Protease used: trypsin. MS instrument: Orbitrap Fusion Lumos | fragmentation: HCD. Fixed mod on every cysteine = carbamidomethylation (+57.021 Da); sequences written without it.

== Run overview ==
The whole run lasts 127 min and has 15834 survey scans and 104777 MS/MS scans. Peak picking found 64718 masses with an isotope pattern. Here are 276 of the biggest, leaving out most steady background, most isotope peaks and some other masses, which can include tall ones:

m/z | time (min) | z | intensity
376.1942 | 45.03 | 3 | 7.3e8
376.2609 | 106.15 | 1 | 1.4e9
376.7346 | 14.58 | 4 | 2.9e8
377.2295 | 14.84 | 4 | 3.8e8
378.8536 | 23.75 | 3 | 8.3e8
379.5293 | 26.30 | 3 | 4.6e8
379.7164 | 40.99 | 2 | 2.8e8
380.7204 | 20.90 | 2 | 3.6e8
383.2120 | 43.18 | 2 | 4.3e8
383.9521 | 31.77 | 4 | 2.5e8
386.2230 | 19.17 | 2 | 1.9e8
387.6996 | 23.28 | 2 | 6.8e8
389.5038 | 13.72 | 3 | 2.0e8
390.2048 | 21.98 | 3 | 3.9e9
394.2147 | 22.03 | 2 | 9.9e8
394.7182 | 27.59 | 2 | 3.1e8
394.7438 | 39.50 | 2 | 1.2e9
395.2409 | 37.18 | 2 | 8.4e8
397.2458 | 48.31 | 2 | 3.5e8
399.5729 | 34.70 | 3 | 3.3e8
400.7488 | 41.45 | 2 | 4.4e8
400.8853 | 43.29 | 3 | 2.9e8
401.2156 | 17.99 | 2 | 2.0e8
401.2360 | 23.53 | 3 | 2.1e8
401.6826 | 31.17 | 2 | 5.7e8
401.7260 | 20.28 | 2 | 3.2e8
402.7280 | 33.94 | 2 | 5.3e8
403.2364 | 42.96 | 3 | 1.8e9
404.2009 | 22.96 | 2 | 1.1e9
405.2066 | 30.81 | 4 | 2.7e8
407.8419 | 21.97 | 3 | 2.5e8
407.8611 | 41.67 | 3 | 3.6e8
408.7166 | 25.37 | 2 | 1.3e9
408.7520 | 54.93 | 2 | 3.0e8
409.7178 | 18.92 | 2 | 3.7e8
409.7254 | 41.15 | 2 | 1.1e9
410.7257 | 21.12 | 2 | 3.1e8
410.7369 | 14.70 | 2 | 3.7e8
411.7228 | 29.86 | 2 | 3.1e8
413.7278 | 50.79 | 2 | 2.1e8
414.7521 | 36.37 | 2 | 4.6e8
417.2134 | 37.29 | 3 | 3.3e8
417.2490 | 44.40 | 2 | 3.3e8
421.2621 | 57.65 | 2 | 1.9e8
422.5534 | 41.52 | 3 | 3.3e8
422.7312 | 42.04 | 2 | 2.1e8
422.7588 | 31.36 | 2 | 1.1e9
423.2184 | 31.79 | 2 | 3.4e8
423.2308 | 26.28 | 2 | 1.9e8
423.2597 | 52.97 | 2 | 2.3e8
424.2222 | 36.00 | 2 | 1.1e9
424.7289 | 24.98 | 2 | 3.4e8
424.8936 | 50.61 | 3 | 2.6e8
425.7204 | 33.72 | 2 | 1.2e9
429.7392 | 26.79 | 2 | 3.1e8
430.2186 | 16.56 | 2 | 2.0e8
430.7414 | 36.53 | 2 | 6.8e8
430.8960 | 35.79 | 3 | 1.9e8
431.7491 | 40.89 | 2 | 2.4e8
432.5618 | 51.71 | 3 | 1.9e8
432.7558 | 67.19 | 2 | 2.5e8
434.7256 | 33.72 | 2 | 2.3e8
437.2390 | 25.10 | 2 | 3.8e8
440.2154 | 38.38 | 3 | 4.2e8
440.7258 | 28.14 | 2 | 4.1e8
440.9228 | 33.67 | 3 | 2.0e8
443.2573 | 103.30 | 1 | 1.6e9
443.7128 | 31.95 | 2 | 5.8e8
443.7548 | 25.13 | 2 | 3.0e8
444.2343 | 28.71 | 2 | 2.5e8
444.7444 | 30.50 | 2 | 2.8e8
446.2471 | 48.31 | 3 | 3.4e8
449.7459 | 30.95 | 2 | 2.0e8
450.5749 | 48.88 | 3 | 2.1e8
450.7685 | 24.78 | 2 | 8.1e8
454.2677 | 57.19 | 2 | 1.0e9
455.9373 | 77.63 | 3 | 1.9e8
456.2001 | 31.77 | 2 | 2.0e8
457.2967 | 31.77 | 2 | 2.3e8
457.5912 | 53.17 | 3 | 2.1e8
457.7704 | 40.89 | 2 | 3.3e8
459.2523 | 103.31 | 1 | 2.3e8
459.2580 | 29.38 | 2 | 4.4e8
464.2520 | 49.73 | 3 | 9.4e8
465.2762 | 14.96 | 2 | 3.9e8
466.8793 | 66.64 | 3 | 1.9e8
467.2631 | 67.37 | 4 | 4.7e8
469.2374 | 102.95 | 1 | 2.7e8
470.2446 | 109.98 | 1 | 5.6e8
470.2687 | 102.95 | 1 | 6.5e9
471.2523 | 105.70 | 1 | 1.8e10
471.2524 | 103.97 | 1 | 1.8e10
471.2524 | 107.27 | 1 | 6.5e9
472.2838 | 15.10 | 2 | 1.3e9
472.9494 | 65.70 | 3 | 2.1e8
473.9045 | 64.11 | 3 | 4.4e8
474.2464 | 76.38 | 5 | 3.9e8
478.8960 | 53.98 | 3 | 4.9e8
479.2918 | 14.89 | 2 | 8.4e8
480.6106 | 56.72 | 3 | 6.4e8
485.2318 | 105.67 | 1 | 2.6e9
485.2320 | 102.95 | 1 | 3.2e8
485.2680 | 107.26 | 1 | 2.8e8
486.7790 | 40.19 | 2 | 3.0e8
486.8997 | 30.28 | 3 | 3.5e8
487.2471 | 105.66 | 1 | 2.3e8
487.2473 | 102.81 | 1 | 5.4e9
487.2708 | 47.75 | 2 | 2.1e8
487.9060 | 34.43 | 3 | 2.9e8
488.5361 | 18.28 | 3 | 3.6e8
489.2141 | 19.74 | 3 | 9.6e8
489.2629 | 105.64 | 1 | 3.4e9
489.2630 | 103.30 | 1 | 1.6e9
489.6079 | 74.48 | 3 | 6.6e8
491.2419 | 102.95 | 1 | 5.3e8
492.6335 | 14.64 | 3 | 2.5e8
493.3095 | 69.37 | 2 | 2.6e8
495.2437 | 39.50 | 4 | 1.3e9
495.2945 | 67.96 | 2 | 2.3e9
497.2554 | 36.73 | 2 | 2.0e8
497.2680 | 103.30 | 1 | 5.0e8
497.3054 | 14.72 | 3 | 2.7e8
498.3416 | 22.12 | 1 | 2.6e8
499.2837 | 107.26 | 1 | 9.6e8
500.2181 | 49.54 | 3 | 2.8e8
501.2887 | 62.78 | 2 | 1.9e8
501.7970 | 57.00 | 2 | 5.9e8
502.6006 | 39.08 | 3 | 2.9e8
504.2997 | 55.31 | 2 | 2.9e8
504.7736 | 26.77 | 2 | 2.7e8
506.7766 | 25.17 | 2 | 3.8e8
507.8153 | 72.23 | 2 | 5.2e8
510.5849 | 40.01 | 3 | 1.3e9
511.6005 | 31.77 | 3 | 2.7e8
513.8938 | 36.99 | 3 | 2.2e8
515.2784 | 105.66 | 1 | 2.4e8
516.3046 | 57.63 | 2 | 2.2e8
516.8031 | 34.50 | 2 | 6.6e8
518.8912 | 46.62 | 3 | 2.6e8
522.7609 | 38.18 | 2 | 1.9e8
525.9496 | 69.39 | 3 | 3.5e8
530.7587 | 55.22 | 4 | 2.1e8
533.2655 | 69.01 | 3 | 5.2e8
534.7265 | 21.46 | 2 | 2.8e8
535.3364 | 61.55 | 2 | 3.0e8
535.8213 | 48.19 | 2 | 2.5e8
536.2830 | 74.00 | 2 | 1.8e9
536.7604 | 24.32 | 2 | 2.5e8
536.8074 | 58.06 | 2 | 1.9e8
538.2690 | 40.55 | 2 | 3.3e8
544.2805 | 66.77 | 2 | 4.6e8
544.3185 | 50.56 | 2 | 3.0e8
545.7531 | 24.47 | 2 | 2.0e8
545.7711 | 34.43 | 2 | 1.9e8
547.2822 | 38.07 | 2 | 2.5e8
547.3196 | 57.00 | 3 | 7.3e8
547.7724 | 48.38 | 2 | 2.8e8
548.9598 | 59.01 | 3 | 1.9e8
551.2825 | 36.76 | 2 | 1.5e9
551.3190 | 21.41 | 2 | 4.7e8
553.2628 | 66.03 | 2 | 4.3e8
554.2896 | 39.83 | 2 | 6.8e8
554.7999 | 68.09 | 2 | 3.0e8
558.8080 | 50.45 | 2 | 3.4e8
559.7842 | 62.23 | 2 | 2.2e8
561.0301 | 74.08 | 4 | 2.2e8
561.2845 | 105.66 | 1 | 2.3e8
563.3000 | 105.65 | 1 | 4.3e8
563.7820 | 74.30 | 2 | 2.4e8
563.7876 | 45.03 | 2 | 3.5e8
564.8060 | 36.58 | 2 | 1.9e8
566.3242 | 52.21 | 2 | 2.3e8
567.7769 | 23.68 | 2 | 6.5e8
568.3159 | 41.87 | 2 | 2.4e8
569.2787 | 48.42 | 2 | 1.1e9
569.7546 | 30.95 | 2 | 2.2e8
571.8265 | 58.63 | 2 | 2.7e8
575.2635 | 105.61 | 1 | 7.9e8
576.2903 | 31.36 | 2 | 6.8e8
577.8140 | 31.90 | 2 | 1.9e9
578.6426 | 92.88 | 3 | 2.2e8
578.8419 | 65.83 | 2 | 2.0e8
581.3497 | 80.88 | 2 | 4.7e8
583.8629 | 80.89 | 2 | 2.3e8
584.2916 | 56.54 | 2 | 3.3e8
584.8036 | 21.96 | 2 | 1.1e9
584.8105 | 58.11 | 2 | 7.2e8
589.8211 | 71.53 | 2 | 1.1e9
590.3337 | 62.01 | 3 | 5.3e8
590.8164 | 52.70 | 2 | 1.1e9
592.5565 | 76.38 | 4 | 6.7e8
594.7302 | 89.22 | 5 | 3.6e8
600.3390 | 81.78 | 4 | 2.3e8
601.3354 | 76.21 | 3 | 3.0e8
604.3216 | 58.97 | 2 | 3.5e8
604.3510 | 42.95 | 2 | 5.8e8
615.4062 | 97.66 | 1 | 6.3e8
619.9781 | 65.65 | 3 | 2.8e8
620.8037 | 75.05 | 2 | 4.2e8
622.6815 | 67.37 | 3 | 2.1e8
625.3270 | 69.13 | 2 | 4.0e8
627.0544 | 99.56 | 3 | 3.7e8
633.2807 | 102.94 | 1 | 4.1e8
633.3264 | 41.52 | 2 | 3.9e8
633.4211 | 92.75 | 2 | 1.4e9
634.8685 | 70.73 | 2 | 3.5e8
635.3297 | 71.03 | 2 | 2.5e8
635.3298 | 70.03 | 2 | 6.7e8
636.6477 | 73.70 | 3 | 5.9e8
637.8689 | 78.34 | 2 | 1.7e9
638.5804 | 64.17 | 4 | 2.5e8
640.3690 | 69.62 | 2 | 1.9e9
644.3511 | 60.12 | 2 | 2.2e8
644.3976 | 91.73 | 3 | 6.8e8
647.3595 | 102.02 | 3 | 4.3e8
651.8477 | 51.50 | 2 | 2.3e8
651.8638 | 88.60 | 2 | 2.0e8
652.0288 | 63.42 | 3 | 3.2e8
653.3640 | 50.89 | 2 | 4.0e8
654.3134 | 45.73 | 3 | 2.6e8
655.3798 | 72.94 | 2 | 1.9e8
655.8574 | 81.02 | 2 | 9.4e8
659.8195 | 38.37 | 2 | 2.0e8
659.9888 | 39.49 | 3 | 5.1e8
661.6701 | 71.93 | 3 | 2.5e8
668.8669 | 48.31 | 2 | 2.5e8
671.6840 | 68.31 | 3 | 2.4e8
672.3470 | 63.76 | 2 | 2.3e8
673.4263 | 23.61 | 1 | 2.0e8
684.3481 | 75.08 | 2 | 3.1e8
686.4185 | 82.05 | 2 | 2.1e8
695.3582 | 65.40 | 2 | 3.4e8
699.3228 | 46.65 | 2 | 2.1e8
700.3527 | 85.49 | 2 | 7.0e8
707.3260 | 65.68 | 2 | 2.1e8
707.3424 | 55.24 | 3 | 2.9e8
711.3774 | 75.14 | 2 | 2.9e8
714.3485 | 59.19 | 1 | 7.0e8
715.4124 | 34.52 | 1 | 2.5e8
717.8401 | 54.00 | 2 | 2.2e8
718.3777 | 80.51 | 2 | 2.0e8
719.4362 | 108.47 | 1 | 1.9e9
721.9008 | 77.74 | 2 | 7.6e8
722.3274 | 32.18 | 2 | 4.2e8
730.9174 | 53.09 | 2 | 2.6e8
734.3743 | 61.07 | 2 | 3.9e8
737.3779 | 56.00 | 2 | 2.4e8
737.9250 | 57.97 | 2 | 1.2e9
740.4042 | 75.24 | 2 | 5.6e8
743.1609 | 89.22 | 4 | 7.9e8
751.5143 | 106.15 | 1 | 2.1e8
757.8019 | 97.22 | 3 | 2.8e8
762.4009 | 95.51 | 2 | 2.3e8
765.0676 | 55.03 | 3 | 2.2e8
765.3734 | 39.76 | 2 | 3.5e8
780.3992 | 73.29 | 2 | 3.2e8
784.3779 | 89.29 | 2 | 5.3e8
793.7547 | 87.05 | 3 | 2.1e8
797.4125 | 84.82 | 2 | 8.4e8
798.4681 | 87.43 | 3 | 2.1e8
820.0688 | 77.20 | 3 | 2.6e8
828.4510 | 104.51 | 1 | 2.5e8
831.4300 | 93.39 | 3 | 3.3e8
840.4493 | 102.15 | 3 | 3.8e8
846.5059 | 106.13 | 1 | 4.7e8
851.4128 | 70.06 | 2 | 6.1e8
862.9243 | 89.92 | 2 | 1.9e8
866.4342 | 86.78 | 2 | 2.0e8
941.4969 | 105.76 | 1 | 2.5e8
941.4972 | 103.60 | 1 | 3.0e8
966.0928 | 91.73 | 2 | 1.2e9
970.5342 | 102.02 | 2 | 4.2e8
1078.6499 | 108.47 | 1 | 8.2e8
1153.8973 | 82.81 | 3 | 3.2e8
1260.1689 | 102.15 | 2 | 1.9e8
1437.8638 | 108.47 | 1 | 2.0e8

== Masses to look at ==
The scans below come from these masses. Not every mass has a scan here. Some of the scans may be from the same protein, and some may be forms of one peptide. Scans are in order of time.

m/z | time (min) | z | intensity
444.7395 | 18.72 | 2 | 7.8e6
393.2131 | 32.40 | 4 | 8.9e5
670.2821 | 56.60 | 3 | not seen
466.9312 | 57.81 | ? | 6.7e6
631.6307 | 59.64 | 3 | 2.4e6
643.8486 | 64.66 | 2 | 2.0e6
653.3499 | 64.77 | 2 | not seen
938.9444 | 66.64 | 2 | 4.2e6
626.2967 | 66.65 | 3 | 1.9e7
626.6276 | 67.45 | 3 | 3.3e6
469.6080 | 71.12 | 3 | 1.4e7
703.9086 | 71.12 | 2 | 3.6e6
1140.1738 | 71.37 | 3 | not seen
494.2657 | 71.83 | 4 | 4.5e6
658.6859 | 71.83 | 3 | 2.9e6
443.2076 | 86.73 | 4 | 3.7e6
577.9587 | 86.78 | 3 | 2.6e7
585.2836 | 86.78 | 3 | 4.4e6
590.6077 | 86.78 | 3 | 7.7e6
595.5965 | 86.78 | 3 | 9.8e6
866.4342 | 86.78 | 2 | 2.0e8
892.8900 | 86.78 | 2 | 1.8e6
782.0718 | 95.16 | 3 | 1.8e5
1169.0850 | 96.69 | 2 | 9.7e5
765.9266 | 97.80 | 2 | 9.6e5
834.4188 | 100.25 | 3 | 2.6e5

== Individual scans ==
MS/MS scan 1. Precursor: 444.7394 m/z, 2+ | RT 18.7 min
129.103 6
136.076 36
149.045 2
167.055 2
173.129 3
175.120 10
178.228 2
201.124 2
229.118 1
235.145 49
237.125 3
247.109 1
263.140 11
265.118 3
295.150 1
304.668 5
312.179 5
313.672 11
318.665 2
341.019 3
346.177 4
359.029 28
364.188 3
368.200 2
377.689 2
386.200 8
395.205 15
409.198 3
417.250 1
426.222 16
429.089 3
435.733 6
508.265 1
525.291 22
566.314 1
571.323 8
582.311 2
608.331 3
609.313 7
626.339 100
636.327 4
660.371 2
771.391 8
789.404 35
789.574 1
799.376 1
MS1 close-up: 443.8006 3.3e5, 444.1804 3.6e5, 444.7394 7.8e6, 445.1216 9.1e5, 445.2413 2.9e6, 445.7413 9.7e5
Fragment ions:
175.120,y1 +R
312.179,y2 +H
426.222,y3 +N
525.291,y4 +V
626.339,y5 +T
313.672,y5++
789.404,y6 +Y
395.205,y6++
263.140,b2 +VY
364.188,b3 +T
295.150,y2-NH3
409.198,y3-NH3
508.265,y4-NH3
608.331,y5-H2O
609.313,y5-NH3
304.668,y5-H2O++
771.391,y6-H2O
386.200,y6-H2O++
346.177,b3-H2O
235.145,a2
435.733,prec-H2O++
173.129,TV-CO internal
201.124,TV internal
237.125,YT-CO internal
247.109,YT-H2O internal
265.118,YT internal
136.076,imm(Y)
Leading candidate: VYTVNHR
Match confidence: high

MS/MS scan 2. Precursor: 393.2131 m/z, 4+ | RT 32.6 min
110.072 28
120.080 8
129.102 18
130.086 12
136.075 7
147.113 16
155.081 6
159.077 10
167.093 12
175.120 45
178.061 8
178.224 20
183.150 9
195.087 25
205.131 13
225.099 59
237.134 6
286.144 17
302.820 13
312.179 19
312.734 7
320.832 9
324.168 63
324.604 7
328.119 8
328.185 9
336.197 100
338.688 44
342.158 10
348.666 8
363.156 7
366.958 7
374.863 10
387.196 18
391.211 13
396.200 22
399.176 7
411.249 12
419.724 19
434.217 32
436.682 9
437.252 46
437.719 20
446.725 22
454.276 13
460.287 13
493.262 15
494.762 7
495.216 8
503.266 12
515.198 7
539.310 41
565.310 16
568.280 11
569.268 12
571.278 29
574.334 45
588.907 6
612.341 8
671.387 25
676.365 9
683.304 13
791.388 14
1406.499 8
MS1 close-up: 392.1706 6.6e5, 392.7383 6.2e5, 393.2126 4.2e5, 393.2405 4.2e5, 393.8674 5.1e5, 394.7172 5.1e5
Fragment ions:
175.120,y1 +R
312.179,y2 +H
411.249,y3 +V
539.310,y4 +Q
676.365,y5 +H
338.688,y5++
791.388,y6 +N(+0.98)
396.200,y6++
446.725,y7++ +T
503.266,y8++ +L
225.099,b2 +SH
324.168,b3 +V
437.252,b4 +L
565.310,b5 +Q
387.196,b10+++
437.719,y7-H2O++
237.134,HV internal
110.072,imm(H)
Leading candidate: SHVLQLTN(+0.98)HQVHR
Match confidence: high

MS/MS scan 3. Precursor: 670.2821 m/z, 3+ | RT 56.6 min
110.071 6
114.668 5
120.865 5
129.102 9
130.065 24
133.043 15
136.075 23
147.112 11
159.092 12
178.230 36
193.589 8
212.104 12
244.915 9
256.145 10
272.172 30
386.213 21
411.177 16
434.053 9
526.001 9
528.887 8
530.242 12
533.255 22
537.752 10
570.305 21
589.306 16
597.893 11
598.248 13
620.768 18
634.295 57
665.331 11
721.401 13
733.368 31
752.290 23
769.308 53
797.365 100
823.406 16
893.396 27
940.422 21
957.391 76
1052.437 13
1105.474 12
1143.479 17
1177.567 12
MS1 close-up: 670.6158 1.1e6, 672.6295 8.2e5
Fragment ions:
272.172,y2 +PR
386.213,y3 +N
533.255,y4 +M(+15.99)
634.295,y5 +T
797.365,y6 +Y
957.391,y7 +C
1143.479,y8 +W
620.768,y9++ +P
212.104,b2 +NP
598.248,b6
769.308,b8 +NG
1052.437,b10 +PW
733.368,y6-CH4SO
893.396,y7-CH4SO
752.290,b8-NH3
133.043,imm(C(cam))
136.075,imm(Y)
159.092,imm(W)
Leading candidate: NPDGDVNGPWCYTM(+15.99)NPR
Match confidence: high

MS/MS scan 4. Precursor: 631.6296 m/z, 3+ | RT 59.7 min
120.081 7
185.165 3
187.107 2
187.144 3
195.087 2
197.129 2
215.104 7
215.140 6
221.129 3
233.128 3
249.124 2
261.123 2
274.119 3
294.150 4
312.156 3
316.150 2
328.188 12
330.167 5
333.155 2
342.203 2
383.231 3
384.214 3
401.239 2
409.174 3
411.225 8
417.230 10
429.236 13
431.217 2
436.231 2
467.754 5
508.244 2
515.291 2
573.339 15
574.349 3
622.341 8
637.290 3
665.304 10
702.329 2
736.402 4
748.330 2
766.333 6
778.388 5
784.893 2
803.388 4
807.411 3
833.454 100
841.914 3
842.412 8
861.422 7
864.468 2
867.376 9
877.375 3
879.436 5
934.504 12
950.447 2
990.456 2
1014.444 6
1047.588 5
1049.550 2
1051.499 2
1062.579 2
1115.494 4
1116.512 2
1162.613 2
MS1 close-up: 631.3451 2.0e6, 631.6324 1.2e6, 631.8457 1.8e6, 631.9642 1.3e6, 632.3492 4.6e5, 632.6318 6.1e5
Fragment ions:
294.150,y2 +M(+15.99)K
409.174,y3 +D
508.244,y4 +V
637.290,y5 +E
766.333,y6 +E
867.376,y7 +T
1014.444,y8 +F
1115.494,y9 +T
195.087,b2 +GH
436.231,b5 +GAI
665.304,b7 +ND
333.155,b7++
778.388,b8 +L
879.436,b9 +T
702.329,y6-CH4SO
748.330,y6-H2O
950.447,y8-CH4SO
1051.499,y9-CH4SO
861.422,b9-H2O
431.217,b9-H2O++
312.156,DLT-H2O internal
330.167,DLT internal
120.081,imm(F)
Leading candidate: GHGAINDLTFTEEVDM(+15.99)K
Match confidence: high

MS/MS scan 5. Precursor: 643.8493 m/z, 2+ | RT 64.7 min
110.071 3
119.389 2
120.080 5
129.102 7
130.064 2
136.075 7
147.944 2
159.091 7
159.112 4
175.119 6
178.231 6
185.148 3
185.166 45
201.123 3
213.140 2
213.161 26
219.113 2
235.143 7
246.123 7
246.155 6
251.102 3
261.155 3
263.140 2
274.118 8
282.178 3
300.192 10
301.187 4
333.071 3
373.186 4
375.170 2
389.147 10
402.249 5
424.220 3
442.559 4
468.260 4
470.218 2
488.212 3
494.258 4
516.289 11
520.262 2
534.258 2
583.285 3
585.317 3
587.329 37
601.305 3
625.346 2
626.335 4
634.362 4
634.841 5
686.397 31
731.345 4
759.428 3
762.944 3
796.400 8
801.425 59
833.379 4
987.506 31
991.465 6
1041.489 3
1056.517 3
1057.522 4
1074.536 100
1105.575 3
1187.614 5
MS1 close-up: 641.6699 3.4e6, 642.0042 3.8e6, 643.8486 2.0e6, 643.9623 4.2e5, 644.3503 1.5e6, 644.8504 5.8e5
Fragment ions:
175.119,y1 +R
246.155,y2 +A
402.249,y4 +GV
516.289,y5 +N
587.329,y6 +A
686.397,y7 +V
801.425,y8 +D
987.506,y9 +W
494.258,y9++
1074.536,y10 +S
1187.614,y11 +L
213.161,b2 +VL
300.192,b3 +S
601.305,b5 +WD
1056.517,y10-H2O
1057.522,y10-NH3
585.317,y11-H2O++
282.178,b3-H2O
468.260,b4-H2O
583.285,b5-H2O
185.166,a2
634.841,prec-H2O++
201.123,LS internal
246.123,SW-CO internal
274.118,SW internal
389.147,SWD internal
488.212,SWDV internal
159.091,imm(W)
Leading candidate: VLSWDVANGVAR
Match confidence: high

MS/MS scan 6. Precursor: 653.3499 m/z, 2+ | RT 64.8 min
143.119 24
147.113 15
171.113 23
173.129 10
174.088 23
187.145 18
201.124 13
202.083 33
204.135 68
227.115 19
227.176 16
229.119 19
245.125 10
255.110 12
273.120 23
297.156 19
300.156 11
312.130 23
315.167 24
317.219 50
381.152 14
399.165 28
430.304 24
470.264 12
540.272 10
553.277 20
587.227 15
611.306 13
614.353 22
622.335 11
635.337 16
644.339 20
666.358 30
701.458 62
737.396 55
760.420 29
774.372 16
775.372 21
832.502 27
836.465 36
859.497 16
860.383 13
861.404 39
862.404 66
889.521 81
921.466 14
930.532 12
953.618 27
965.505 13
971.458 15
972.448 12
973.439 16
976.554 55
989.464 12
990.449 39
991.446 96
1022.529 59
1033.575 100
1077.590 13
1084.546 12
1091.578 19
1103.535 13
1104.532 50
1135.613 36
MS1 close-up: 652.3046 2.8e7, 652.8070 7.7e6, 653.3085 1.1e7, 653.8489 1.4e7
Fragment ions:
147.113,y1 +K
204.135,y2 +G
317.219,y3 +L
430.304,y4 +L
701.458,y7 +GTL
832.502,y8 +M
889.521,y9 +G
976.554,y10 +S
1033.575,y11 +G
273.120,b4
255.110,b4-H2O
312.130,b5-H2O
399.165,b6-H2O
587.227,b8-H2O
971.458,b12-H2O
1084.546,b13-H2O
245.125,a4
644.339,prec-H2O++
202.083,GSG internal
Leading candidate: GGGTGSGMGTLLLGK
Match confidence: high

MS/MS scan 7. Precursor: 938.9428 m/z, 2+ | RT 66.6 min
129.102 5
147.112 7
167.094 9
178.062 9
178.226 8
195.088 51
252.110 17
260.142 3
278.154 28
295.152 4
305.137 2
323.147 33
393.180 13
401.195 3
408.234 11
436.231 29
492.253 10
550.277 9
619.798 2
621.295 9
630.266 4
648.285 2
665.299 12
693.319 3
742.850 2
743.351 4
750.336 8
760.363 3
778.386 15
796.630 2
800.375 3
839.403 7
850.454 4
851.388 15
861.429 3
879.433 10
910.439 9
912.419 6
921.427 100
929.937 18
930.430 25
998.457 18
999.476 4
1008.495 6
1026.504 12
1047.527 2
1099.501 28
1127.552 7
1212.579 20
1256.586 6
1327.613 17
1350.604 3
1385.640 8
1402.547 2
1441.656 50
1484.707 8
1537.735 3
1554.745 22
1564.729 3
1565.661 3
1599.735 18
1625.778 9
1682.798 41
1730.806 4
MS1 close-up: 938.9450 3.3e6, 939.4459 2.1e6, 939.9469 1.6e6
Relative to scan 4, this peptide measures about 16.00 Da lighter. Shared peaks include that scan's b2, b5, b7, b8 and b9. Moved by the same mass: scan 4's y2 to 278.154, y3 to 393.180, y4 to 492.253, y5 to 621.295, y6 to 750.336.
Fragment ions:
147.112,y1 +K
278.154,y2 +M
393.180,y3 +D
492.253,y4 +V
621.295,y5 +E
750.336,y6 +E
851.388,y7 +T
998.457,y8 +F
1099.501,y9 +T
1212.579,y10 +L
1327.613,y11 +D
1441.656,y12 +N
1554.745,y13 +I
1625.778,y14 +A
1682.798,y15 +G
910.439,y16++ +H
195.088,b2 +GH
252.110,b3 +G
323.147,b4 +A
436.231,b5 +I
550.277,b6 +N
665.299,b7 +D
778.386,b8 +L
879.433,b9 +T
1026.504,b10 +F
1127.552,b11 +T
1256.586,b12 +E
1385.640,b13 +E
693.319,b13++
1484.707,b14 +V
742.850,b14++
1599.735,b15 +D
800.375,b15++
129.102,y1-H2O
260.142,y2-H2O
305.137,b4-H2O
861.429,b9-H2O
1008.495,b10-H2O
619.798,b12-H2O++
167.094,a2
295.152,a4
408.234,a5
929.937,prec-H2O++
930.430,prec-NH3++
743.351,b14++ isotope
Leading candidate: GHGAINDLTFTEEVDMK
Match confidence: high

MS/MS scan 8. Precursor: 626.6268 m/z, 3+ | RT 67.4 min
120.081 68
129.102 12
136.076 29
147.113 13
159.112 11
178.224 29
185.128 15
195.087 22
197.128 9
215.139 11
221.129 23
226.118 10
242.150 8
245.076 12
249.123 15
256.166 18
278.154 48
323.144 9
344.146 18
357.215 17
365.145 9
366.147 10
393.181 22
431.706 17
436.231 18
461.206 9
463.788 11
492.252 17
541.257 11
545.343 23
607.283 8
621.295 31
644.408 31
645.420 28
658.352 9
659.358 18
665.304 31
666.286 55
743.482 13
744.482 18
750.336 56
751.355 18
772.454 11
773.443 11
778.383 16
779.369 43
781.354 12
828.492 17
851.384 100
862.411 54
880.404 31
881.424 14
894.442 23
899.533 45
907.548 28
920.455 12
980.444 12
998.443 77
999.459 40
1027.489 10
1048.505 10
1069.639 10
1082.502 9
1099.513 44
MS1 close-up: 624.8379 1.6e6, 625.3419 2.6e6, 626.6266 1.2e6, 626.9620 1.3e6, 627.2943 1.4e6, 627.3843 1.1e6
Compared with scan 7, this peptide measures about 0.99 Da heavier. Shared peaks include that scan's y2, y3, y4, y5, y6, y7, y8 and y9. Moved by the same mass: scan 7's b7 to 666.286, b8 to 779.369, b9 to 880.404, b10 to 1027.489.
Fragment ions:
147.113,y1 +K
278.154,y2 +M
393.181,y3 +D
492.252,y4 +V
621.295,y5 +E
750.336,y6 +E
851.384,y7 +T
998.443,y8 +F
1099.513,y9 +T
195.087,b2 +GH
323.144,b4 +GA
436.231,b5 +I
666.286,b7 +N(+0.98)D
779.369,b8 +L
880.404,b9 +T
1027.489,b10 +F
129.102,y1-H2O
980.444,y8-H2O
541.257,y9-H2O++
862.411,b9-H2O
431.706,b9-H2O++
185.128,AI internal
197.128,LT-H2O internal
215.139,LT internal
221.129,TF-CO internal
242.150,GAI internal
249.123,TF internal
344.146,IN(+0.98)D internal
120.081,imm(F)
Leading candidate: GHGAIN(+0.98)DLTFTEEVDMK
Match confidence: fairly high

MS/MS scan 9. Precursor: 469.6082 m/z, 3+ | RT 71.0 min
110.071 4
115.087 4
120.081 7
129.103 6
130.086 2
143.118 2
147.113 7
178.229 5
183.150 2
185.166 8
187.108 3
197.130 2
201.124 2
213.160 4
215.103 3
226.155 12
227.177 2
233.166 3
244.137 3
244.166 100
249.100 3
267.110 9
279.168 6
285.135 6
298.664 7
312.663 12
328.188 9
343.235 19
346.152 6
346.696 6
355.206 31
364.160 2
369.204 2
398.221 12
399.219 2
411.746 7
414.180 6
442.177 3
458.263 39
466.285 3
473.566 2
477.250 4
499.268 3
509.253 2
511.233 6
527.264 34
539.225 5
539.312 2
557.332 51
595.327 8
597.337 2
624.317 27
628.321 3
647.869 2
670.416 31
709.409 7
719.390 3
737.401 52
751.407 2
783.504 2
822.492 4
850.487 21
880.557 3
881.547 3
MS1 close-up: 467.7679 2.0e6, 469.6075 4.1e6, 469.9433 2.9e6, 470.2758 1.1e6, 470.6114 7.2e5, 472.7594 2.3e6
Fragment ions:
147.113,y1 +K
244.166,y2 +P
343.235,y3 +V
458.263,y4 +D
557.332,y5 +V
279.168,y5++
670.416,y6 +L
783.504,y7 +L
880.557,y8 +P
398.221,b3 +LFH
527.264,b4 +E
624.317,b5 +P
312.663,b5++
737.401,b6 +L
369.204,b6++
850.487,b7 +L
129.103,y1-H2O
130.086,y1-NH3
226.155,y2-H2O
509.253,b4-H2O
719.390,b6-H2O
233.166,a2
499.268,a4
709.409,a6
822.492,a7
185.166,LV-CO internal
187.108,VD-CO internal
197.130,VP internal
213.160,LV internal
215.103,VD internal
227.177,LL internal
249.100,HE-H2O internal
267.110,HE internal
285.135,FH internal
328.188,LVD internal
346.152,HEP-H2O internal
364.160,HEP internal
414.180,FHE internal
477.250,HEPL internal
511.233,FHEP internal
110.071,imm(H)
120.081,imm(F)
Leading candidate: LFHEPLLVDVPK
Match confidence: high

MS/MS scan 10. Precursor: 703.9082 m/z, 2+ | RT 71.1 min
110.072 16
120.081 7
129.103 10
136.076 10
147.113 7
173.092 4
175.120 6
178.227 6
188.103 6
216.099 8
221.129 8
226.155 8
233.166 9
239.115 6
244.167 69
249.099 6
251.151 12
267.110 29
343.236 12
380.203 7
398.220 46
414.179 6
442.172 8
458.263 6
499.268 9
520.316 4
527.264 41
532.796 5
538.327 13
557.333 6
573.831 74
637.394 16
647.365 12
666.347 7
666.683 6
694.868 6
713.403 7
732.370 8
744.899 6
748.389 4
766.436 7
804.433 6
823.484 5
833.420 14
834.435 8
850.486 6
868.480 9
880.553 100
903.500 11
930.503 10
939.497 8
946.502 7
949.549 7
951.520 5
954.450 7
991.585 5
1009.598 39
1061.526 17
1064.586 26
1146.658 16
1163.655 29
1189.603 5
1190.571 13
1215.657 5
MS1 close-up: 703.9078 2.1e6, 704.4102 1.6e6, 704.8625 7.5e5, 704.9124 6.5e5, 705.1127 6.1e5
Same neutral mass as scan 9, in a different charge state and at about the same time. Recurring here: that scan's b4, b7, y1, y2, y3, y4, y5 and y8.
Fragment ions:
147.113,y1 +K
244.167,y2 +P
343.236,y3 +V
458.263,y4 +D
557.333,y5 +V
880.553,y8 +PLL
1009.598,y9 +E
1146.658,y10 +H
573.831,y10++
647.365,y11++ +F
398.220,b3 +LFH
527.264,b4 +E
850.486,b7 +PLL
949.549,b8 +V
1064.586,b9 +D
532.796,b9++
1163.655,b10 +V
129.103,y1-H2O
226.155,y2-H2O
991.585,y9-H2O
233.166,a2
499.268,a4
239.115,HE-CO internal
249.099,HE-H2O internal
267.110,HE internal
414.179,FHE internal
538.327,PLLVD internal
637.394,PLLVDV internal
110.072,imm(H)
120.081,imm(F)
Leading candidate: LFHEPLLVDVPK
Match confidence: high

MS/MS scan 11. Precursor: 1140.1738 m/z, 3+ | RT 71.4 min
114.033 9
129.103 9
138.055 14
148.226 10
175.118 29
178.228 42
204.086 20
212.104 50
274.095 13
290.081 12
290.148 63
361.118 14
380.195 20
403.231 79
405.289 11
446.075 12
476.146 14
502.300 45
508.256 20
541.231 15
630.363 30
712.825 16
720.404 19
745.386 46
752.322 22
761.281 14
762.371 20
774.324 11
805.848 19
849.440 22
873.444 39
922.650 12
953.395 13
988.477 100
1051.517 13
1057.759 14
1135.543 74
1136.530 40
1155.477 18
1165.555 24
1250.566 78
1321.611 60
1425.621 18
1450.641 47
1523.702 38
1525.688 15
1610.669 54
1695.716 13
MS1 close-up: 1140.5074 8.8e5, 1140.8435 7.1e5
Fragment ions:
175.118,y1 +R
290.148,y2 +D
403.231,y3 +I
502.300,y4 +V
630.363,y5 +Q
745.386,y6 +D
873.444,y7 +Q
988.477,y8 +D
1135.543,y9 +F
1250.566,y10 +D
1321.611,y11 +A
1450.641,y12 +E
1610.669,y13 +C
805.848,y13++
720.404,b7
849.440,b8 +E
1051.517,b10 +DS
1165.555,b11 +N
1523.702,b15
212.104,PN internal
290.081,CE internal
361.118,CEA internal
380.195,PNPA internal
476.146,CEAD internal
508.256,PNPAQ internal
541.231,PAQED internal
Leading candidate: LVPNPAQEDSNSDGVGDICEADFDQDQVIDR
Match confidence: high

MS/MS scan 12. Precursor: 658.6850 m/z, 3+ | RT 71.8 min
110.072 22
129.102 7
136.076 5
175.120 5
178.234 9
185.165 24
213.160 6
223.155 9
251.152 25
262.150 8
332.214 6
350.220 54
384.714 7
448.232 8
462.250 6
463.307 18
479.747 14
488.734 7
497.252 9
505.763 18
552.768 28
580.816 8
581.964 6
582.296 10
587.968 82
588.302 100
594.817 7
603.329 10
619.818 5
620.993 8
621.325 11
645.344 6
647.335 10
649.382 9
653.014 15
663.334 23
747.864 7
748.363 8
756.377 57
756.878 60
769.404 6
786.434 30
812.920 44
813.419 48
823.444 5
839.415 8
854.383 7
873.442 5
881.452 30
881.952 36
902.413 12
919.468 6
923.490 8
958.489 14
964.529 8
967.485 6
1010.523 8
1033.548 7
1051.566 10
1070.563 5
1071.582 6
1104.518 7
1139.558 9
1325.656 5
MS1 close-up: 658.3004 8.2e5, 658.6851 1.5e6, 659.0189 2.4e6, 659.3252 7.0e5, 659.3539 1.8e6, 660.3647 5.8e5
Fragment ions:
175.120,y1 +R
262.150,y2 +S
448.232,y3 +W
786.434,y6 +QPL
923.490,y7 +H
462.250,y7++
1010.523,y8 +S
505.763,y8++
1139.558,y9 +E
619.818,y10++ +V
1325.656,y11 +S
663.334,y11++
756.377,y12++ +W
812.920,y13++ +L
881.452,y14++ +H
587.968,y14+++
620.993,y15+++ +V
213.160,b2 +LV
350.220,b3 +H
463.307,b4 +L
649.382,b5 +W
964.529,b8 +SVE
1051.566,b9 +S
594.817,b10++ +H
769.404,y6-NH3
384.714,y6-H2O++
497.252,y8-NH3++
747.864,y12-NH3++
332.214,b3-H2O
1033.548,b9-H2O
185.165,a2
653.014,prec-NH3+++
223.155,HL-CO internal
251.152,HL internal
110.072,imm(H)
588.302,y14+++ isotope
621.325,y15+++ isotope
748.363,y12-NH3++ isotope
756.878,y12++ isotope
813.419,y13++ isotope
881.952,y14++ isotope
Leading candidate: LVHLWSVESHQPLWSR
Match confidence: high

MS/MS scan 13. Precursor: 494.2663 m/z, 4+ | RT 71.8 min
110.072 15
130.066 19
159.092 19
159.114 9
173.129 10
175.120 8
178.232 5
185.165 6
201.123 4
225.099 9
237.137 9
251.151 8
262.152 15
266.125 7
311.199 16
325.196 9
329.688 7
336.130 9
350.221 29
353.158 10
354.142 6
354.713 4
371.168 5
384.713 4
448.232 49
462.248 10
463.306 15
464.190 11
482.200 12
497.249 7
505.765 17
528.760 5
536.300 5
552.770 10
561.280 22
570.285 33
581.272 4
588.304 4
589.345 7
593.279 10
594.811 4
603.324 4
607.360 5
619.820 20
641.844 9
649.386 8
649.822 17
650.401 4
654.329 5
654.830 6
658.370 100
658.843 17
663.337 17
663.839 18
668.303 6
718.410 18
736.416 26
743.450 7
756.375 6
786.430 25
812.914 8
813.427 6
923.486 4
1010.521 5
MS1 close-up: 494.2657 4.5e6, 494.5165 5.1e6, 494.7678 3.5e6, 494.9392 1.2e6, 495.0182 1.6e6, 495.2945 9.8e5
The same neutral mass as scan 12, at another charge and at about the same time. Shared peaks include scan 12's y7, y7++, y8, y8++, y10++, y11++, y12++ and y13++.
Fragment ions:
175.120,y1 +R
262.152,y2 +S
448.232,y3 +W
658.370,y5 +PL
329.688,y5++
786.430,y6 +Q
923.486,y7 +H
462.248,y7++
1010.521,y8 +S
505.765,y8++
570.285,y9++ +E
619.820,y10++ +V
663.337,y11++ +S
756.375,y12++ +W
812.914,y13++ +L
350.221,b3 +LVH
463.306,b4 +L
649.386,b5 +W
325.196,b5++
736.416,b6 +S
594.811,b10++
658.843,b11++ +Q
384.713,y6-H2O++
497.249,y8-NH3++
561.280,y9-H2O++
654.329,y11-H2O++
654.830,y11-NH3++
718.410,b6-H2O
185.165,a2
225.099,SH internal
237.137,VH internal
251.151,HL internal
266.125,HQ internal
336.130,ESH-H2O internal
353.158,SHQ internal
354.142,ESH internal
482.200,ESHQ internal
536.300,VHLW internal
110.072,imm(H)
159.092,imm(W)
663.839,y11++ isotope
Leading candidate: LVHLWSVESHQPLWSR
Match confidence: high

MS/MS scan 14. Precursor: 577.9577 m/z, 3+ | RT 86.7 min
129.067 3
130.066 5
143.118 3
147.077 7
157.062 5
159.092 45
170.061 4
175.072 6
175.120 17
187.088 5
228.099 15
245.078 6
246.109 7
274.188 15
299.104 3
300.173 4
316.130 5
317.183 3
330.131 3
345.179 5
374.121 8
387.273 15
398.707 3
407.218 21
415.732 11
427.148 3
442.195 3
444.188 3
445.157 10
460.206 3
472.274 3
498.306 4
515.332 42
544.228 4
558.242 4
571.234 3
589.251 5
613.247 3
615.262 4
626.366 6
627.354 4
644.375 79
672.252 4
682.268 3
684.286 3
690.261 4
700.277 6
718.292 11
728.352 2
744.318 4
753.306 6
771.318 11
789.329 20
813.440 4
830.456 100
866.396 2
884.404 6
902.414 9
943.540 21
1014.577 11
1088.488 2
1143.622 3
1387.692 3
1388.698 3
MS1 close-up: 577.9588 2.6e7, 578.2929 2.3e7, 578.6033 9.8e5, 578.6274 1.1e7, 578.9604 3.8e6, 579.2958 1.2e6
Fragment ions:
175.120,y1 +R
274.188,y2 +V
387.273,y3 +L
515.332,y4 +Q
644.375,y5 +E
830.456,y6 +W
415.732,y6++
943.540,y7 +L
472.274,y7++
1014.577,y8 +A
1143.622,y9 +E
1387.692,y11 +DE
175.072,b2 +SS
246.109,b3 +A
345.179,b4 +V
460.206,b5 +D
589.251,b6 +E
718.292,b7 +E
789.329,b8 +A
902.414,b9 +L
1088.488,b10 +W
498.306,y4-NH3
626.366,y5-H2O
627.354,y5-NH3
407.218,y6-NH3++
157.062,b2-H2O
228.099,b3-H2O
442.195,b5-H2O
571.234,b6-H2O
700.277,b7-H2O
771.318,b8-H2O
884.404,b9-H2O
147.077,a2
317.183,a4
245.078,DE internal
300.173,LW internal
316.130,WE internal
330.131,EEA internal
374.121,DEE internal
444.188,WEQ internal
445.157,DEEA internal
159.092,imm(W)
1388.698,y11 isotope
Leading candidate: SSAVDEEALWEQLVR
Match confidence: high

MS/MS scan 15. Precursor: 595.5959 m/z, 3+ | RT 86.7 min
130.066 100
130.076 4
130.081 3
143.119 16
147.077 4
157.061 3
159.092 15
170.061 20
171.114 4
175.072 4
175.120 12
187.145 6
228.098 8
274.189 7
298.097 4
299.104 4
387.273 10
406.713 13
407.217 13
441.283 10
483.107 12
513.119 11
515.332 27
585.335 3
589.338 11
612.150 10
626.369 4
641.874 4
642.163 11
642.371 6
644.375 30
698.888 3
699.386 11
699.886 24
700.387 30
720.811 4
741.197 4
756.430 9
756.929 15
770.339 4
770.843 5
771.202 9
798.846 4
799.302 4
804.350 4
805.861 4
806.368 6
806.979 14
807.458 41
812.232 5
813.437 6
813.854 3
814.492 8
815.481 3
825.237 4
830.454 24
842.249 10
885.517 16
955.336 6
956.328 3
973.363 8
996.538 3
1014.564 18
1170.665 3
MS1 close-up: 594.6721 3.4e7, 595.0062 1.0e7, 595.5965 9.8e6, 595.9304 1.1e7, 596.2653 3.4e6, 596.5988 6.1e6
Compared with scan 14, this peptide measures about 52.91 Da heavier. Shared peaks include that scan's b2, y1, y2, y3, y4, y5, y6 and y8. Moved by the same mass: scan 14's b6 to 642.163, b7 to 771.202, b8 to 842.249, b9 to 955.336.
Fragment ions:
175.120,y1 +R
274.189,y2 +V
387.273,y3 +L
515.332,y4 +Q
644.375,y5 +E
830.454,y6 +W
1014.564,y8 +AL
720.811,y11++ +DE(+52.91)E
770.339,y12++ +V
805.861,y13++ +A
175.072,b2 +SS
642.163,b6
771.202,b7 +E
842.249,b8 +A
955.336,b9 +L
626.369,y5-H2O
813.437,y6-NH3
407.217,y6-NH3++
157.061,b2-H2O
228.098,b3-H2O
147.077,a2
159.092,imm(W)
770.843,y12++ isotope
806.368,y13++ isotope
Leading candidate: SSAVDEEALWEQLVR with an iron(III) ion in place of three protons (+52.911 Da); the site is not settled
Match confidence: fairly high

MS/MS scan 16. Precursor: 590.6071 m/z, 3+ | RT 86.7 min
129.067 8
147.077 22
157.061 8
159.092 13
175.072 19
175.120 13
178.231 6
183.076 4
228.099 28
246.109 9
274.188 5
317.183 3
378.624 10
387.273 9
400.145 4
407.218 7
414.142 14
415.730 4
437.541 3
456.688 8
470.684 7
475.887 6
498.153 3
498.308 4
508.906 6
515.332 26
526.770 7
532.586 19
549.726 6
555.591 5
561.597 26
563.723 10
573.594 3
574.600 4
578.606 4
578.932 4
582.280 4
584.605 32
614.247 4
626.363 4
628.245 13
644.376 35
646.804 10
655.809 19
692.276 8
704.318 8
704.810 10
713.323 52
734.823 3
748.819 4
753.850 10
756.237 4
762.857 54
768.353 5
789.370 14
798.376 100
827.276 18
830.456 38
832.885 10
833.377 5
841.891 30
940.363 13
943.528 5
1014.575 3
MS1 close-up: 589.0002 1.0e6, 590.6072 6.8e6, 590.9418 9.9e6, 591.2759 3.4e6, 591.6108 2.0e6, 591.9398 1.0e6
Relative to scan 14, the neutral mass is about 37.95 Da heavier. Shared peaks include scan 14's y1, y2, y3, y4, y5, y6, y6++ and y8. Moved by the same mass: scan 14's b5 to 498.153, b7 to 756.237, b8 to 827.276, b9 to 940.363.
Fragment ions:
175.120,y1 +R
274.188,y2 +V
387.273,y3 +L
515.332,y4 +Q
644.376,y5 +E
830.456,y6 +W
415.730,y6++
1014.575,y8 +AL
713.323,y11++ +D(+37.95)EE
762.857,y12++ +V
508.906,y12+++
798.376,y13++ +A
532.586,y13+++
841.891,y14++ +S
561.597,y14+++
175.072,b2 +SS
246.109,b3 +A
498.153,b5 +VD(+37.95)
756.237,b7 +EE
827.276,b8 +A
940.363,b9 +L
498.308,y4-NH3
626.363,y5-H2O
407.218,y6-NH3++
704.318,y11-H2O++
704.810,y11-NH3++
753.850,y12-H2O++
789.370,y13-H2O++
832.885,y14-H2O++
833.377,y14-NH3++
157.061,b2-H2O
228.099,b3-H2O
147.077,a2
584.605,prec-H2O+++
159.092,imm(W)
Leading candidate: SSAVDEEALWEQLVR + a calcium ion in place of two protons (+37.947 Da) (site open)
Match confidence: fairly high

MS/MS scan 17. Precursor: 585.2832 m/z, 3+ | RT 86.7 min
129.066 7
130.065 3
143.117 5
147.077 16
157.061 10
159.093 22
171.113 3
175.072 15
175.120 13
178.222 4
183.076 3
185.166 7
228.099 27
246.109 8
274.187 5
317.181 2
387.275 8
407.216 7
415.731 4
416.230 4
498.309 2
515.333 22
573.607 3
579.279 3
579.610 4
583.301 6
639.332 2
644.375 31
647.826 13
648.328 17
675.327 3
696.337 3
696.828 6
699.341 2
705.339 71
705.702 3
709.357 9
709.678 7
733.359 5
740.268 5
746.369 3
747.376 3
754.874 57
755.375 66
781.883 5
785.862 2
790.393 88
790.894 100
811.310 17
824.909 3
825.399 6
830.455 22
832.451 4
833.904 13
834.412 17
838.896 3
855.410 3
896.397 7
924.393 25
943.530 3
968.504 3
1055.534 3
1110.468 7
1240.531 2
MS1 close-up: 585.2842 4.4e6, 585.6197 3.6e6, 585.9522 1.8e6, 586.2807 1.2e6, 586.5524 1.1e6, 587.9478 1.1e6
Relative to scan 14, the neutral mass is about 21.98 Da heavier. The peaks in common include scan 14's y1, y2, y3, y4, y5, y6, y6++ and y7. Moved by the same mass: that scan's b7 to 740.268, b8 to 811.310, b9 to 924.393, b10 to 1110.468.
Fragment ions:
175.120,y1 +R
274.187,y2 +V
387.275,y3 +L
515.333,y4 +Q
644.375,y5 +E
830.455,y6 +W
415.731,y6++
943.530,y7 +L
583.301,y9++ +E(+21.98)A
647.826,y10++ +E
705.339,y11++ +D
754.874,y12++ +V
790.393,y13++ +A
833.904,y14++ +S
175.072,b2 +SS
246.109,b3 +A
740.268,b7
811.310,b8 +A
924.393,b9 +L
1110.468,b10 +W
498.309,y4-NH3
407.216,y6-NH3++
696.337,y11-H2O++
696.828,y11-NH3++
746.369,y12-NH3++
781.883,y13-NH3++
824.909,y14-H2O++
825.399,y14-NH3++
157.061,b2-H2O
228.099,b3-H2O
147.077,a2
896.397,a9
579.279,prec-H2O+++
579.610,prec-NH3+++
143.117,AV-CO internal
171.113,AV internal
159.093,imm(W)
648.328,y10++ isotope
755.375,y12++ isotope
790.894,y13++ isotope
834.412,y14++ isotope
Leading candidate: SSAVDEEALWEQLVR plus a sodium ion in place of a proton (+21.982 Da), site not determined
Match confidence: fairly high

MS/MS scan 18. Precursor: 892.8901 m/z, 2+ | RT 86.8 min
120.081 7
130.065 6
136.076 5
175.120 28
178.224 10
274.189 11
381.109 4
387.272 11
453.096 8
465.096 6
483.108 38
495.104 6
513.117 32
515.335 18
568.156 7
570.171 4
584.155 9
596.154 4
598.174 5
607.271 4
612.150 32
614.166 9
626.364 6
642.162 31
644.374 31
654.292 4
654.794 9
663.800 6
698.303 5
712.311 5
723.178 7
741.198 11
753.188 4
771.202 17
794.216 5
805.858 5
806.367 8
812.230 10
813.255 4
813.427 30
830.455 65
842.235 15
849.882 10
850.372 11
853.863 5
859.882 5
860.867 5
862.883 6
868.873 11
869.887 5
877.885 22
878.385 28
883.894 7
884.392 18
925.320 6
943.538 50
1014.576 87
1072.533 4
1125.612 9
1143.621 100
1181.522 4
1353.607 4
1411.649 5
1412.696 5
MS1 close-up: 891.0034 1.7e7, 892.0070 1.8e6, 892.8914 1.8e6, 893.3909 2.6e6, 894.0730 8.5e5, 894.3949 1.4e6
Same neutral mass as scan 15, in a different charge state and at about the same time. A modification may sit on another residue here, which would move the fragments between the two sites. The peaks in common include that scan's y1, y2, y3, y4, y5, y6, y8 and y13++.
Fragment ions:
175.120,y1 +R
274.189,y2 +V
387.272,y3 +L
515.335,y4 +Q
644.374,y5 +E
830.455,y6 +W
943.538,y7 +L
1014.576,y8 +A
1143.621,y9 +E
805.858,y13++
513.117,b5
642.162,b6 +E
771.202,b7 +E
842.235,b8 +A
626.364,y5-H2O
813.427,y6-NH3
1125.612,y9-H2O
495.104,b5-H2O
753.188,b7-H2O
614.166,a6
Leading candidate: SSAVDEEALWEQLVR + an iron(III) ion in place of three protons (+52.911 Da) (site open)
Match confidence: fairly high

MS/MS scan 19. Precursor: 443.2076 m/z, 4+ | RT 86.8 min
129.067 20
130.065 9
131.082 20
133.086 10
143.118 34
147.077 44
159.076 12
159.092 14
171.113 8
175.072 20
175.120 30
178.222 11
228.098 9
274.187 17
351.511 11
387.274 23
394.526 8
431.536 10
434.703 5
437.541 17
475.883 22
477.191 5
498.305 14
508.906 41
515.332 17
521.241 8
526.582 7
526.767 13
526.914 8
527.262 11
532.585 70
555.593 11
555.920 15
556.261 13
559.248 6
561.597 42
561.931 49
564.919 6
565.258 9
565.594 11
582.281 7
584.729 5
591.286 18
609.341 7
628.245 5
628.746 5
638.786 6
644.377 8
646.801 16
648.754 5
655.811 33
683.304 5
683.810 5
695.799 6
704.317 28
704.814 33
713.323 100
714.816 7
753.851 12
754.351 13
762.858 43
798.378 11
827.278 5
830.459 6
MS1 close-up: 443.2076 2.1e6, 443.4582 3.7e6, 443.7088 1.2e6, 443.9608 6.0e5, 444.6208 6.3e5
Same neutral mass as scan 16, in a different charge state and at about the same time. A modification may sit on another residue here, which would move the fragments between the two sites. Shared peaks include scan 16's y2, y3, y4, y5, y6, y11++, y12++ and y13++.
Fragment ions:
175.120,y1 +R
274.187,y2 +V
387.274,y3 +L
515.332,y4 +Q
644.377,y5 +E
830.459,y6 +W
591.286,y9++ +E(+37.95)AL
655.811,y10++ +E
713.323,y11++ +D
762.858,y12++ +V
798.378,y13++ +A
175.072,b2 +SS
827.278,b8
498.305,y4-NH3
582.281,y9-H2O++
646.801,y10-H2O++
704.317,y11-H2O++
704.814,y11-NH3++
753.851,y12-H2O++
754.351,y12-NH3++
228.098,b3-H2O
147.077,a2
131.082,SA-CO internal
143.118,AV-CO internal
159.076,SA internal
171.113,AV internal
159.092,imm(W)
Leading candidate: SSAVDEEALWEQLVR and a calcium ion in place of two protons (+37.947 Da), position not fixed by the fragments
Match confidence: fairly high

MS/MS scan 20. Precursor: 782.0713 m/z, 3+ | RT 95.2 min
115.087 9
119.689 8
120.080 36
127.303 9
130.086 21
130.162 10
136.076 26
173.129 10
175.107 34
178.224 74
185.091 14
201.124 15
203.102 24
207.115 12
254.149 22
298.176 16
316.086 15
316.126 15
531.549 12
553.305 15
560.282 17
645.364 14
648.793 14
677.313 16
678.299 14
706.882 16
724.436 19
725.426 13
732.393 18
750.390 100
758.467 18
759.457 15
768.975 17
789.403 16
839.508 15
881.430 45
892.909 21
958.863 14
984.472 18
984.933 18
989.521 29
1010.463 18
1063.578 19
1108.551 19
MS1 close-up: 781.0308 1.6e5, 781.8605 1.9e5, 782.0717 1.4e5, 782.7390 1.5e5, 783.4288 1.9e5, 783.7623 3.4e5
Fragment ions:
750.390,y7
881.430,y8 +M
1108.551,y10 +NL
645.364,b5
758.467,b6 +L
732.393,y7-H2O
120.080,imm(F)
Leading candidate: RDILFLFDGSANLMGQFTAAR with an M+1 precursor
Match confidence: fairly high

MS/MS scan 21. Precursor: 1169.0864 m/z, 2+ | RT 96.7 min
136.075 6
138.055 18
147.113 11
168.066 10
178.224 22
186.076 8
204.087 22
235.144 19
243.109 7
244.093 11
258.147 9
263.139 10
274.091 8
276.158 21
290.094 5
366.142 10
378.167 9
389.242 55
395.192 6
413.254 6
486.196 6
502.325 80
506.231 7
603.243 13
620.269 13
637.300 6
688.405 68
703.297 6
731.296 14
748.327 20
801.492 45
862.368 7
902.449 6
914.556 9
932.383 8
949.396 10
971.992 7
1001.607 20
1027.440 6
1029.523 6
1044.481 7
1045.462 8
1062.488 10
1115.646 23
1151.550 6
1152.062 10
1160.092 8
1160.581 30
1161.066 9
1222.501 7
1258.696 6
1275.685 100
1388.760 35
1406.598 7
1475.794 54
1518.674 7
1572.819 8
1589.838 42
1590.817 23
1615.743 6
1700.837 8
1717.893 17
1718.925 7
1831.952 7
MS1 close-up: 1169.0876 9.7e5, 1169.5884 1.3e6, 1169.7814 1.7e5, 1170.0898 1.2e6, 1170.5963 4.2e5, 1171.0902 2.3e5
Fragment ions:
147.113,y1 +K
276.158,y2 +E
389.242,y3 +I
502.325,y4 +L
688.405,y5 +W
801.492,y6 +L
1001.607,y8 +SL
1115.646,y9 +N
1275.685,y10 +C
1388.760,y11 +I
1475.794,y12 +S
1589.838,y13 +N
1717.893,y14 +Q
1831.952,y15 +N
263.139,b2 +YV
378.167,b3 +D
506.231,b4 +Q
620.269,b5 +N
748.327,b6 +Q
862.368,b7 +N
949.396,b8 +S
1062.488,b9 +I
1222.501,b10 +C
258.147,y2-H2O
1572.819,y13-NH3
971.992,y16-NH3++
603.243,b5-NH3
731.296,b6-NH3
932.383,b8-NH3
1044.481,b9-H2O
1045.462,b9-NH3
1518.674,b13-H2O
235.144,a2
1160.092,prec-H2O++
1160.581,prec-NH3++
243.109,QN internal
244.093,DQ internal
413.254,LLW internal
486.196,DQNQ internal
136.075,imm(Y)
Leading candidate: YVDQNQNSICNSLLWLIEK
Match confidence: low
Alternative assignments: YVDQNQNSICNSLLWLLEK [low]

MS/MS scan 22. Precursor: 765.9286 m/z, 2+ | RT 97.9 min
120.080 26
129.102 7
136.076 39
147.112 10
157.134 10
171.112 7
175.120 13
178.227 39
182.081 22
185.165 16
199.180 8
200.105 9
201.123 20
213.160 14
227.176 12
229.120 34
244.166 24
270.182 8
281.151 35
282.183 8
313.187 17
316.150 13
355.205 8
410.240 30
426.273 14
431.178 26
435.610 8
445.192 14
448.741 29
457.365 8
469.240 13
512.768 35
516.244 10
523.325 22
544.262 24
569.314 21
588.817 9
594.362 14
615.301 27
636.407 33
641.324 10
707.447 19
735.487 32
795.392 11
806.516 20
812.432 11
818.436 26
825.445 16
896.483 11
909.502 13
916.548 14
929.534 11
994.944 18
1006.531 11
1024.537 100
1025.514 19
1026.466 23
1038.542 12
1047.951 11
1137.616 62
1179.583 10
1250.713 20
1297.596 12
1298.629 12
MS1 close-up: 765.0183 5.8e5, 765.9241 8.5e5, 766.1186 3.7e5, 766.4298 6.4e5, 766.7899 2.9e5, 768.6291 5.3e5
Fragment ions:
182.081,y1 +Y
281.151,y2 +V
916.548,y8
229.120,b2 +VE
316.150,b3 +S
431.178,b4 +D
544.262,b5 +I
615.301,b6 +A
825.445,b8 +PI
896.483,b9 +A
1024.537,b10 +Q
1137.616,b11 +L
1250.713,b12 +L
1006.531,b10-H2O
201.123,a2
282.183,IAP internal
313.187,IAQ internal
410.240,PIAQ internal
426.273,IAQL internal
445.192,ESDI internal
523.325,PIAQL internal
636.407,PIAQLL internal
136.076,imm(Y)
Leading candidate: VESDIAPIAQLLVY
Match confidence: high

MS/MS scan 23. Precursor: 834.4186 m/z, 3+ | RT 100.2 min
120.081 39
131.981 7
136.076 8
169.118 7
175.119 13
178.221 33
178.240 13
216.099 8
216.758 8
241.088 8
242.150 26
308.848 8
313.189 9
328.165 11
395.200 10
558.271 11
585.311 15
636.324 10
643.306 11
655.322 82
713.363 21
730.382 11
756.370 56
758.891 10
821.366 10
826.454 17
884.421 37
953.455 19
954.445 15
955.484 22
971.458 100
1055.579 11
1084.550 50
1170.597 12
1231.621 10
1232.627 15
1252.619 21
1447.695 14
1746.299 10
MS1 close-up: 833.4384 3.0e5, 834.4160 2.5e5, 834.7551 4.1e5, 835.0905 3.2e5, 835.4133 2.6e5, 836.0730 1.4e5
Fragment ions:
175.119,y1 +R
395.200,y3 +GY
558.271,y4 +Y
655.322,y5 +P
328.165,y5++
756.370,y6 +T
884.421,y7 +Q
971.458,y8 +S
1084.550,y9 +L
1231.621,y10 +F
1447.695,y12 +DT
242.150,b2 +LQ
313.189,b3 +A
713.363,b6 +DWV
826.454,b7 +L
955.484,b8 +E
953.455,y8-H2O
954.445,y8-NH3
1252.619,b11-H2O
216.099,SQ internal
120.081,imm(F)
136.076,imm(Y)
1232.627,y10 isotope
Leading candidate: LQADWVLEVDTFLSQTPYGYR
Match confidence: high

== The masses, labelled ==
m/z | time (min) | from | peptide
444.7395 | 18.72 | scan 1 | VYTVNHR
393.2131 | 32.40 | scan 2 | SHVLQLTN(+0.98)HQVHR
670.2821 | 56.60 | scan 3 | NPDGDVNGPWCYTM(+15.99)NPR
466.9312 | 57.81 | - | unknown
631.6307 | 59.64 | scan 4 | GHGAINDLTFTEEVDM(+15.99)K
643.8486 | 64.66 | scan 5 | VLSWDVANGVAR
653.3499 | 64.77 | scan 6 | GGGTGSGMGTLLLGK
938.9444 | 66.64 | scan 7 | GHGAINDLTFTEEVDMK
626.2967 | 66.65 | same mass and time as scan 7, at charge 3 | GHGAINDLTFTEEVDMK
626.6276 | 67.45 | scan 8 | GHGAIN(+0.98)DLTFTEEVDMK
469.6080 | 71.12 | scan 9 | LFHEPLLVDVPK
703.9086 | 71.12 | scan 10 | LFHEPLLVDVPK
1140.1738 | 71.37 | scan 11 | LVPNPAQEDSNSDGVGDICEADFDQDQVIDR
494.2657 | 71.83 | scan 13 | LVHLWSVESHQPLWSR
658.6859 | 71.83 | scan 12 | LVHLWSVESHQPLWSR
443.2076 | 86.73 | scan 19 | SSAVDEEALWEQLVR and a calcium ion in place of two protons (+37.947 Da), position not fixed by the fragments
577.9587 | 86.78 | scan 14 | SSAVDEEALWEQLVR
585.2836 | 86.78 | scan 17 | SSAVDEEALWEQLVR, carrying a sodium ion in place of a proton (+21.982 Da) at an undetermined site
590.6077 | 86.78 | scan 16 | SSAVDEEALWEQLVR, carrying a calcium ion in place of two protons (+37.947 Da) at an undetermined site
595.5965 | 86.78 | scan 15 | SSAVDEEALWEQLVR and an iron(III) ion in place of three protons (+52.911 Da), position not fixed by the fragments
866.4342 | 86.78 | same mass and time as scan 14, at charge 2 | SSAVDEEALWEQLVR
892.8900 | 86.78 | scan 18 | SSAVDEEALWEQLVR with an iron(III) ion in place of three protons (+52.911 Da); the site is not settled
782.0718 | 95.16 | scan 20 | RDILFLFDGSANLMGQFTAAR with an M+1 precursor
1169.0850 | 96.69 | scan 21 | YVDQNQNSICNSLLWLIEK (I or L uncertain)
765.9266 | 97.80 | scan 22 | VESDIAPIAQLLVY
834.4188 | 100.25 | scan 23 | LQADWVLEVDTFLSQTPYGYR